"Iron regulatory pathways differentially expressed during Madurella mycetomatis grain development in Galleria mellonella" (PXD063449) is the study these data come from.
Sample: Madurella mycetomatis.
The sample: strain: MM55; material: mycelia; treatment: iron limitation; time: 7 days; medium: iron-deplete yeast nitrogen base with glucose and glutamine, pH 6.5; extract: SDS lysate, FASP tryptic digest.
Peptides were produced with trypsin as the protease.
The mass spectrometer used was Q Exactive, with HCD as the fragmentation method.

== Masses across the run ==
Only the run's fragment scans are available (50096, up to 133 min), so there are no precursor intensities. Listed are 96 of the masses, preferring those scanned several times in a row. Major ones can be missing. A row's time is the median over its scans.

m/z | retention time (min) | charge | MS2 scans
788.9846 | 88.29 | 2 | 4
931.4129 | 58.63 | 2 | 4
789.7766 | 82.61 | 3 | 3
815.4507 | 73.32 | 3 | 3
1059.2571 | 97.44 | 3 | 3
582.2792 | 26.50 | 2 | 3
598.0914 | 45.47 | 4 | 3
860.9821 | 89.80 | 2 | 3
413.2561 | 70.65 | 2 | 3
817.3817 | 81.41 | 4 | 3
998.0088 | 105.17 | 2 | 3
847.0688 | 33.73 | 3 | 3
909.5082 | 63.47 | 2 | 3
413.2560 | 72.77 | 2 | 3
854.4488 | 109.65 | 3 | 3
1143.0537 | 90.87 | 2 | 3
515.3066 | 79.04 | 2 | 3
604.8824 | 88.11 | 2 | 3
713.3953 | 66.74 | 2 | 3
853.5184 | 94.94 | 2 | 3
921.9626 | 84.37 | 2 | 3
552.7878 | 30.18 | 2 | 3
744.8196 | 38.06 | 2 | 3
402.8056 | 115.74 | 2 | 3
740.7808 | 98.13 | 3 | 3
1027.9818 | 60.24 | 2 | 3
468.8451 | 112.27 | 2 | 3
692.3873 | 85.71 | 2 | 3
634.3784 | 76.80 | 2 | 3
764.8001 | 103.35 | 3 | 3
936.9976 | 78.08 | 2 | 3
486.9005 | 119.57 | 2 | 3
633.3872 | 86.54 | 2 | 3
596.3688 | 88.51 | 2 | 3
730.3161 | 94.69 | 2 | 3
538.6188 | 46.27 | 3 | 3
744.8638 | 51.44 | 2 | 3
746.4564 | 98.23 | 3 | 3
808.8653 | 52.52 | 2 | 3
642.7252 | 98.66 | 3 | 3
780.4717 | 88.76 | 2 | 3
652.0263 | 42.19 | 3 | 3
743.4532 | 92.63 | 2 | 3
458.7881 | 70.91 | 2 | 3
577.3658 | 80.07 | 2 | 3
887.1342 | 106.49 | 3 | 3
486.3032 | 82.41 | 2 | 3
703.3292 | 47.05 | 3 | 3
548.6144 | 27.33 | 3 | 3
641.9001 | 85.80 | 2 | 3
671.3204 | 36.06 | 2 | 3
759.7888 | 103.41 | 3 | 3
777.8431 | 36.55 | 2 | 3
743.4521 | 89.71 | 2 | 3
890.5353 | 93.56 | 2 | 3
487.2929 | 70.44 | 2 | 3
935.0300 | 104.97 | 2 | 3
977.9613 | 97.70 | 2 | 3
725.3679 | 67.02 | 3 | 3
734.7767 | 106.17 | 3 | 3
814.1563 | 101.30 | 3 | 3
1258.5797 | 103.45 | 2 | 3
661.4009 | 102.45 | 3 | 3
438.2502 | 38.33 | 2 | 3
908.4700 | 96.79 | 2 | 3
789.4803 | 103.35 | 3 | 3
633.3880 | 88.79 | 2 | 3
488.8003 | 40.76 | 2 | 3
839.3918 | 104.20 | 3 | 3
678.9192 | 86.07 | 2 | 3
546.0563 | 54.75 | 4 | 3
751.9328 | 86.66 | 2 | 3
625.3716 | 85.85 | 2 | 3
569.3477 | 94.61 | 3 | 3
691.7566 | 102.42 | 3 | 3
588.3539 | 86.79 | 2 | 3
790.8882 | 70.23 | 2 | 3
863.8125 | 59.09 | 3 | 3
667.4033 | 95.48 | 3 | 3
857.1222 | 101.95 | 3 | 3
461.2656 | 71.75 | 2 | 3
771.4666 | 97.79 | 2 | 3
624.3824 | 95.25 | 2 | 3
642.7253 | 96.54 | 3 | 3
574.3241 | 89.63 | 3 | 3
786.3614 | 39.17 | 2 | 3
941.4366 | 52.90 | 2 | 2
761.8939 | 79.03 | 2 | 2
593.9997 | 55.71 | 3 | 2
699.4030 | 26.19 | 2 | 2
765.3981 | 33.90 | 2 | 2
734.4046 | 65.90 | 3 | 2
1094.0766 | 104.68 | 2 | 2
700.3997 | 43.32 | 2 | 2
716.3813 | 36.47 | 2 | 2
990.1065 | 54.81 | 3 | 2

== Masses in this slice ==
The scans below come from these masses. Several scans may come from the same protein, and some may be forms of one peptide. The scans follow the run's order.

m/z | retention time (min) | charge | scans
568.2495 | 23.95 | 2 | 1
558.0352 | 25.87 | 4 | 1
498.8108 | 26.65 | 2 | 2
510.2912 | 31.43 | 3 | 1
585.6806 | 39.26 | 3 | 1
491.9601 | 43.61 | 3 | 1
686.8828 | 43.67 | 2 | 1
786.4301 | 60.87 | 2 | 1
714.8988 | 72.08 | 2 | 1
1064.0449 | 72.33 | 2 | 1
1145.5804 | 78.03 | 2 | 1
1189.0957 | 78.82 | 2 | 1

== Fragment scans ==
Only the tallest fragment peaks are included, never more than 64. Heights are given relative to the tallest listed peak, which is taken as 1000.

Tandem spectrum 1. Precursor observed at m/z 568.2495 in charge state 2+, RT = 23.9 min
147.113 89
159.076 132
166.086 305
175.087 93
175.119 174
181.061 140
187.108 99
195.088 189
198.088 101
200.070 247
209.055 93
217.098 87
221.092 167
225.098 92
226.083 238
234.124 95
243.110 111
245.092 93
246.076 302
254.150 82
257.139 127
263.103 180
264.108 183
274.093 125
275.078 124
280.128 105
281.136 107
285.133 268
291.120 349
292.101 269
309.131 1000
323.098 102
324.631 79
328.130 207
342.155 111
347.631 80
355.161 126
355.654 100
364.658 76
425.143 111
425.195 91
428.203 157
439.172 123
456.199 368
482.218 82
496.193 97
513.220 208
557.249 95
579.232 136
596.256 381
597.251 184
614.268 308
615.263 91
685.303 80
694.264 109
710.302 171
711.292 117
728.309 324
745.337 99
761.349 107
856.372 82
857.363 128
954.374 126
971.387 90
Top hit: NGHFGTNQNF - 99%
From: S-adenosylmethionine synthase (MMYC01_209380, A0A175VQG1)
Fragment annotation: 159.076 (internal GT), 166.086 (y1+), 195.088 (internal GH), 243.110 (internal NQ), 257.139 (internal HF-CO), 263.103 (y2-NH3+), 280.128 (y2+), 281.136 (a3+), 285.133 (internal HF), 291.120 (b3-H2O+), 292.101 (b3-NH3+), 309.131 (b3+), 342.155 (internal GHF), 355.654 (b7-H2O++), 364.658 (b7++), 428.203 (a4+), 439.172 (b4-NH3+), 456.199 (b4+), 496.193 (b5-NH3+), 513.220 (b5+), 596.256 (b6-H2O+), 614.268 (b6+), 710.302 (b7-H2O+), 711.292 (b7-NH3+), 728.309 (b7+), 856.372 (b8+)

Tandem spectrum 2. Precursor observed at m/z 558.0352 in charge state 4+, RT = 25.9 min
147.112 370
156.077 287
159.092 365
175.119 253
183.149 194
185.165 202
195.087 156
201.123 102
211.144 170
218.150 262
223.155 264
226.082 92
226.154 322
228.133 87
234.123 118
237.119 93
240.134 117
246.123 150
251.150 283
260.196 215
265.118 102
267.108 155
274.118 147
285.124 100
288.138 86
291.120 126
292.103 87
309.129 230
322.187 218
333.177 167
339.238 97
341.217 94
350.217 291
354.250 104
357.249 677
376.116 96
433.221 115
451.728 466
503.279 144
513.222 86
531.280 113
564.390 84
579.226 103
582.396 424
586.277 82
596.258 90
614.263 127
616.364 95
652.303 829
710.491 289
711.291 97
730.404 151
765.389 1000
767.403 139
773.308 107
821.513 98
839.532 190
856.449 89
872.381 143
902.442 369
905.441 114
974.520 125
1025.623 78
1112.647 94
Relative to scan 1, this peptide measures about 1093.63 Da heavier. Recurring here: scan 1's b3+, b5+ and b6+.
Top hit: NGHFGTNQNFSWEKPKPLK - 99%
From: S-adenosylmethionine synthase (MMYC01_209380, A0A175VQG1)
Fragment annotation: 147.112 (y1+), 159.092 (imm W), 260.196 (y2+), 291.120 (b3-H2O+), 292.103 (b3-NH3+), 309.129 (b3+), 339.238 (y3-H2O+), 354.250 (internal KPK), 357.249 (y3+), 513.222 (b5+), 582.396 (y5+), 586.277 (a6+), 596.258 (b6-H2O+), 614.263 (b6+), 710.491 (y6+), 839.532 (y7+), 1112.647 (y9+)

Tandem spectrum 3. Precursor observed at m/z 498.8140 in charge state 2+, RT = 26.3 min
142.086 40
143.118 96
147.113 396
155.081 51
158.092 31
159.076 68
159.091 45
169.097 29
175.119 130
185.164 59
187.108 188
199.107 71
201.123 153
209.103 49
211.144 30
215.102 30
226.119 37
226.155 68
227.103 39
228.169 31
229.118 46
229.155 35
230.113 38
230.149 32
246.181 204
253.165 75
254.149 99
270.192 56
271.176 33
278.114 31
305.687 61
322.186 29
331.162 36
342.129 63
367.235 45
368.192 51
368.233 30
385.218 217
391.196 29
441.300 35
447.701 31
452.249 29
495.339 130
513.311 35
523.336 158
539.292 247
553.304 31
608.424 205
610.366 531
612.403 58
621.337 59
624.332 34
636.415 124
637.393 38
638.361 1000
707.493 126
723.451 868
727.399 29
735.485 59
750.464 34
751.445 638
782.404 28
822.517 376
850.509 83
Top hit: DLRPGVIVK - 99%
From: S-adenosylmethionine synthase (MMYC01_209380, A0A175VQG1)
Fragment annotation: 147.113 (y1+), 155.081 (internal PG), 201.123 (a2+), 228.169 (y2-H2O+), 229.118 (b2+), 229.155 (y2-NH3+), 246.181 (y2+), 254.149 (internal PGV), 270.192 (internal LR), 367.235 (internal PGVI), 368.192 (b3-NH3+), 385.218 (b3+), 441.300 (y8++), 539.292 (b5+), 610.366 (a6+), 612.403 (y6+), 621.337 (b6-NH3+), 638.361 (b6+), 723.451 (a7+), 751.445 (b7+), 822.517 (a8+), 850.509 (b8+)

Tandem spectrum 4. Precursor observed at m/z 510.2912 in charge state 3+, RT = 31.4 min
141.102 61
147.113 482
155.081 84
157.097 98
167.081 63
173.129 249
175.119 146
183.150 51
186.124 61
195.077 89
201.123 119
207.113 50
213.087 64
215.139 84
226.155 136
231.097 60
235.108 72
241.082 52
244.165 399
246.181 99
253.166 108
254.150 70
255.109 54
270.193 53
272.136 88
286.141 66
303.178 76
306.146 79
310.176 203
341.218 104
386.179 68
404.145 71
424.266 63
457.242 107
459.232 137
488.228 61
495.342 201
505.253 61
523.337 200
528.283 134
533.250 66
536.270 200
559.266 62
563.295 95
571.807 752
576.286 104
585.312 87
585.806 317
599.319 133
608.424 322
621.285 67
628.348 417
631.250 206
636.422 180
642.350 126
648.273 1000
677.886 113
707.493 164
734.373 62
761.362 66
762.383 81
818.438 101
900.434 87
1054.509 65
Relative to scan 3, the neutral mass is about 532.24 Da heavier. Shared peaks include that scan's y1+ and y2+. Shifted by that mass: that scan's b2+ to 761.362 (b6+ here).
Top hit: RDNFDLRPGVIVK - 99%
From: S-adenosylmethionine synthase (MMYC01_209380, A0A175VQG1)
Fragment annotation: 147.113 (y1+), 246.181 (y2+), 254.150 (internal PGV), 255.109 (b2-NH3+), 272.136 (b2+), 386.179 (b3+), 424.266 (internal LRPG), 459.232 (b7++), 505.253 (a4+), 533.250 (b4+), 536.270 (b9++), 585.806 (b10++), 631.250 (b5-NH3+), 642.350 (b11++), 648.273 (b5+), 677.886 (y12-H2O++), 761.362 (b6+), 900.434 (b7-NH3+), 1054.509 (b9-NH3+)

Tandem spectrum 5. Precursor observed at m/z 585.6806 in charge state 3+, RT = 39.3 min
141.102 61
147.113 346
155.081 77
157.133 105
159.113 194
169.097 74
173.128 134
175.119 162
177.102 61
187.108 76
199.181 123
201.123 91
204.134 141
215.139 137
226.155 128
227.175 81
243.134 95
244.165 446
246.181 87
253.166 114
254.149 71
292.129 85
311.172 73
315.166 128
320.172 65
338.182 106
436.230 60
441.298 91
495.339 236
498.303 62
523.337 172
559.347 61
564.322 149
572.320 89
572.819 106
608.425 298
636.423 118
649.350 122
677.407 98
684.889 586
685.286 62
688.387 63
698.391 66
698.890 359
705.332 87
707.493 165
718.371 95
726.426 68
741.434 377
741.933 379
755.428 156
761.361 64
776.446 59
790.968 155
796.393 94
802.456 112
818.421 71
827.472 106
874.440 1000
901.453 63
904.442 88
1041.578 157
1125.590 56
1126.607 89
Relative to scan 4, this peptide measures about 226.17 Da heavier. Shared peaks include scan 4's y1+ and y2+. Shifted by that mass, divided by the ion's charge: that scan's b2+ to 498.303 (b4+ here), b5+ to 874.440 (b7+ here), b7++ to 572.320 (b9++ here), b9++ to 649.350 (b11++ here), b10++ to 698.890 (b12++ here).
Top hit: IIRDNFDLRPGVIVK - 99%
From: S-adenosylmethionine synthase (MMYC01_209380, A0A175VQG1)
Fragment annotation: 147.113 (y1+), 199.181 (a2+), 227.175 (b2+), 246.181 (y2+), 254.149 (internal PGV), 441.298 (y8++), 498.303 (b4+), 572.320 (b9++), 572.819 (b9++ M+1), 649.350 (b11++), 698.890 (b12++), 755.428 (b13++), 874.440 (b7+), 1126.607 (b9-NH3+)

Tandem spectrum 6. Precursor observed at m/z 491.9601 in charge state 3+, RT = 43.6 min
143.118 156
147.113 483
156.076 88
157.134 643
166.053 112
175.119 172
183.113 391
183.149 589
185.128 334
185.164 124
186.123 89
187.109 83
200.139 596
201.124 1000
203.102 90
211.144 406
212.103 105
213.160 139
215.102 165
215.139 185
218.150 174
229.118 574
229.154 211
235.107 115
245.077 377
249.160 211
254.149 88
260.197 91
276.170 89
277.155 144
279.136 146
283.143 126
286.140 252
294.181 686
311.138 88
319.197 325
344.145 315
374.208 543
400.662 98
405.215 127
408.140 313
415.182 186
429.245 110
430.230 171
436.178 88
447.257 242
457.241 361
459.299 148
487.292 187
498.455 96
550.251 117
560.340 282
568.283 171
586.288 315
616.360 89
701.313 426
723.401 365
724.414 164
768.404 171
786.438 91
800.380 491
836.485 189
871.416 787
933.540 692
Top hit: LDLAKPIYLQTAK - 99%
From: S-adenosylmethionine synthase (MMYC01_209380, A0A175VQG1)
Fragment annotation: 147.113 (y1+), 200.139 (y2-H2O+), 201.124 (a2+), 218.150 (y2+), 229.118 (b2+), 319.197 (y3+), 374.208 (internal PIY), 405.215 (internal YLQ), 429.245 (y4-H2O+), 430.230 (y4-NH3+), 447.257 (y4+), 487.292 (internal PIYL), 560.340 (y5+), 723.401 (y6+), 836.485 (y7+), 933.540 (y8+)

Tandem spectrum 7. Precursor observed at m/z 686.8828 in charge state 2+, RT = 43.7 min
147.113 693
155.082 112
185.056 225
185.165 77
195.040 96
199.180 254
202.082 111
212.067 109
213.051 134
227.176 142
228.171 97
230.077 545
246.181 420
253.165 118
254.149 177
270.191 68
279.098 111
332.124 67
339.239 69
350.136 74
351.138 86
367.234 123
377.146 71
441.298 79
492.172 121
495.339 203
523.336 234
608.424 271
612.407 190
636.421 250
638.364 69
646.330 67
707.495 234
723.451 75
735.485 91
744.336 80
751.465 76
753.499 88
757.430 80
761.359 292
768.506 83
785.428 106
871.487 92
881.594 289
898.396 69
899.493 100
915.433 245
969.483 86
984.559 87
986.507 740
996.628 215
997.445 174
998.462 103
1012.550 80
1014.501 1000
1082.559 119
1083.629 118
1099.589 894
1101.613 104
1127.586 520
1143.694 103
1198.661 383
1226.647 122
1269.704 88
Compared with scan 4, the neutral mass is about 156.10 Da lighter. Recurring here: scan 4's y1+ and y2+. Moved by the same mass: that scan's b3+ to 230.077 (b2+ here), b4+ to 377.146 (b3+ here), b5+ to 492.172 (b4+ here).
Top hit: DNFDLRPGVIVK - 99%
From: S-adenosylmethionine synthase (MMYC01_209380, A0A175VQG1)
Fragment annotation: 147.113 (y1+), 155.082 (internal PG), 202.082 (a2+), 212.067 (b2-H2O+), 213.051 (b2-NH3+), 228.171 (y2-H2O+), 230.077 (b2+), 246.181 (y2+), 254.149 (internal PGV), 270.191 (internal LR), 367.234 (internal PGVI), 377.146 (b3+), 441.298 (y8++), 492.172 (b4+), 612.407 (y6+), 744.336 (b6-NH3+), 761.359 (b6+), 768.506 (y7+), 881.594 (y8+), 915.433 (b8+), 986.507 (a9+), 996.628 (y9+), 1014.501 (b9+), 1099.589 (a10+), 1127.586 (b10+), 1143.694 (y10+), 1198.661 (a11+), 1226.647 (b11+)

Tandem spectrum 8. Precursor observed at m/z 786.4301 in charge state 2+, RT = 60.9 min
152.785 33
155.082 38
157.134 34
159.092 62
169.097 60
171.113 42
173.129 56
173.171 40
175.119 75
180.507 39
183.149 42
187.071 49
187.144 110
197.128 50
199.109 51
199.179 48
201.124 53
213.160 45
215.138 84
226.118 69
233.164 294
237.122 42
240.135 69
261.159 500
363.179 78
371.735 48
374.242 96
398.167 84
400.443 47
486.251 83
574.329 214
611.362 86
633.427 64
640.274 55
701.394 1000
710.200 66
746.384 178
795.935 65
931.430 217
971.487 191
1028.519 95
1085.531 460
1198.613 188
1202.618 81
Top hit: LFIIGGPQGDAGLTGR - 99%
From: S-adenosylmethionine synthase (MMYC01_209380, A0A175VQG1)
Fragment annotation: 155.082 (internal GP), 171.113 (internal IG), 175.119 (y1+), 187.071 (internal DA), 187.144 (internal LT-CO), 197.128 (internal LT-H2O), 215.138 (internal LT), 226.118 (internal PQ), 233.164 (a2+), 261.159 (b2+), 374.242 (b3+), 398.167 (internal PQGD), 486.251 (y10++), 574.329 (y6+), 746.384 (y8+), 971.487 (y10+), 1028.519 (y11+), 1085.531 (y12+), 1198.613 (y13+)

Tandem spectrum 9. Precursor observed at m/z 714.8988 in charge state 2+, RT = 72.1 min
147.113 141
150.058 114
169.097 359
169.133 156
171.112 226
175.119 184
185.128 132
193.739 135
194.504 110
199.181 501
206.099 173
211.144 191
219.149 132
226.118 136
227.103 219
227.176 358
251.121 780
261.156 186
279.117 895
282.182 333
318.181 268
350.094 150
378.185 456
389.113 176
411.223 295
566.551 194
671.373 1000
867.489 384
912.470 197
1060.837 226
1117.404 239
Top hit: MFVALPVPALENK - 99%
From: Prefoldin subunit 1 (MMYC01_205898, A0A175VVJ8)
Fragment annotation: 147.113 (y1+), 169.097 (internal PA), 171.112 (internal VA), 185.128 (internal AL), 211.144 (internal LP), 251.121 (a2+), 261.156 (y2+), 279.117 (b2+), 282.182 (internal ALP), 318.181 (internal FVA), 378.185 (b3+), 411.223 (internal PALE), 671.373 (y6+), 867.489 (y8+)

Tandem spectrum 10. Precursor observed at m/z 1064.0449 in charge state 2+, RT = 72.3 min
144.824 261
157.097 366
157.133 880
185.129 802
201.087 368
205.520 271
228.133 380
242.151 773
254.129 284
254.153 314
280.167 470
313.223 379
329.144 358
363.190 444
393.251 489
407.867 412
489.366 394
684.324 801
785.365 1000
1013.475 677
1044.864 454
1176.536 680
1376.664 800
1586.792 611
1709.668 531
Top hit: AIGVAEPLSIYVETYGTSEK - 90%
From: S-adenosylmethionine synthase (MMYC01_209380, A0A175VQG1)
Fragment annotation: 157.097 (internal GV), 157.133 (a2+), 185.129 (b2+), 201.087 (internal AE), 228.133 (internal GVA), 242.151 (b3+), 363.190 (y3+), 684.324 (y6+), 785.365 (y7+), 1013.475 (y9+), 1176.536 (y10+), 1376.664 (y12+), 1586.792 (y14+)

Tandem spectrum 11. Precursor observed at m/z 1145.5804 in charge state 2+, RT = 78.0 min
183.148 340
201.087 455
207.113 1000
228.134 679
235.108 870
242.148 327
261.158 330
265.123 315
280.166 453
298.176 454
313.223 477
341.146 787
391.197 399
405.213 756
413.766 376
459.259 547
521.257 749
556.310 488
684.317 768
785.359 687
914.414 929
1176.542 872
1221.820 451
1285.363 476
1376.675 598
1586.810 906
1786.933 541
Compared with scan 10, the neutral mass is about 163.07 Da heavier. Shared peaks include scan 10's y6+, y7+, y10+, y12+ and y14+. Moved by the same mass: scan 10's b3+ to 405.213 (b4+ here).
Top hit: YAIGVAEPLSIYVETYGTSEK - 90%
From: S-adenosylmethionine synthase (MMYC01_209380, A0A175VQG1)
Fragment annotation: 201.087 (internal AE), 207.113 (a2+), 228.134 (internal GVA), 235.108 (b2+), 280.166 (internal PLS-H2O), 298.176 (internal PLS), 405.213 (b4+), 521.257 (y5+), 684.317 (y6+), 785.359 (y7+), 914.414 (y8+), 1176.542 (y10+), 1376.675 (y12+), 1586.810 (y14+)

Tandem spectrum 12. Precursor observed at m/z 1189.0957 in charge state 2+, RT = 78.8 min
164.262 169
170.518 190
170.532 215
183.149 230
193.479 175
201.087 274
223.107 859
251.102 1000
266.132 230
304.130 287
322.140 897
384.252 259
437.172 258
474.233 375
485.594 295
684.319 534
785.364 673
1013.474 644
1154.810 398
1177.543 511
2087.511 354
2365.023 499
Against scan 11, the neutral mass is about 87.03 Da heavier. Shared peaks include scan 11's y6+ and y7+. Shifted by that mass: that scan's b2+ to 322.140 (b3+ here).
Top hit: SYAIGVAEPLSIYVETYGTSEK - 60%; alternatively another sequence or form - 40%
From: S-adenosylmethionine synthase (MMYC01_209380, A0A175VQG1), if the peptide is right
Fragment annotation: 201.087 (internal AE), 223.107 (a2+), 251.102 (b2+), 304.130 (b3-H2O+), 322.140 (b3+), 474.233 (b5-H2O+), 684.319 (y6+), 785.364 (y7+), 1013.474 (y9+)

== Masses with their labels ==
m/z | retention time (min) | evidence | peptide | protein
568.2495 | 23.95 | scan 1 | NGHFGTNQNF | S-adenosylmethionine synthase (A0A175VQG1)
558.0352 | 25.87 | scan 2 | NGHFGTNQNFSWEKPKPLK | S-adenosylmethionine synthase (A0A175VQG1)
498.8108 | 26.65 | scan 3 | DLRPGVIVK | S-adenosylmethionine synthase (A0A175VQG1)
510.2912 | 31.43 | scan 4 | RDNFDLRPGVIVK | S-adenosylmethionine synthase (A0A175VQG1)
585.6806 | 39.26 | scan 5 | IIRDNFDLRPGVIVK | S-adenosylmethionine synthase (A0A175VQG1)
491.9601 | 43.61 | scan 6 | LDLAKPIYLQTAK | S-adenosylmethionine synthase (A0A175VQG1)
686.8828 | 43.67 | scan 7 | DNFDLRPGVIVK | S-adenosylmethionine synthase (A0A175VQG1)
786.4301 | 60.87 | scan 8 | LFIIGGPQGDAGLTGR | S-adenosylmethionine synthase (A0A175VQG1)
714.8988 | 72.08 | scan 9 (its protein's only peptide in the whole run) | MFVALPVPALENK | Prefoldin subunit 1 (A0A175VVJ8) (rests on one peptide)
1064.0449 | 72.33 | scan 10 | AIGVAEPLSIYVETYGTSEK | S-adenosylmethionine synthase (A0A175VQG1)
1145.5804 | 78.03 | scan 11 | YAIGVAEPLSIYVETYGTSEK | S-adenosylmethionine synthase (A0A175VQG1)
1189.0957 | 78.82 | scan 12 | SYAIGVAEPLSIYVETYGTSEK (uncertain) | S-adenosylmethionine synthase (A0A175VQG1), if the peptide is right

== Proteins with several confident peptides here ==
- Scans 1, 2, 3, 4, 5, 6, 7, 8, 10 and 11: 10 peptides of S-adenosylmethionine synthase (MMYC01_209380, A0A175VQG1). These scans cover residues 259-274, 330-350, 358-372 and 374-405 of its 406 residues. Scan 12 may belong here too.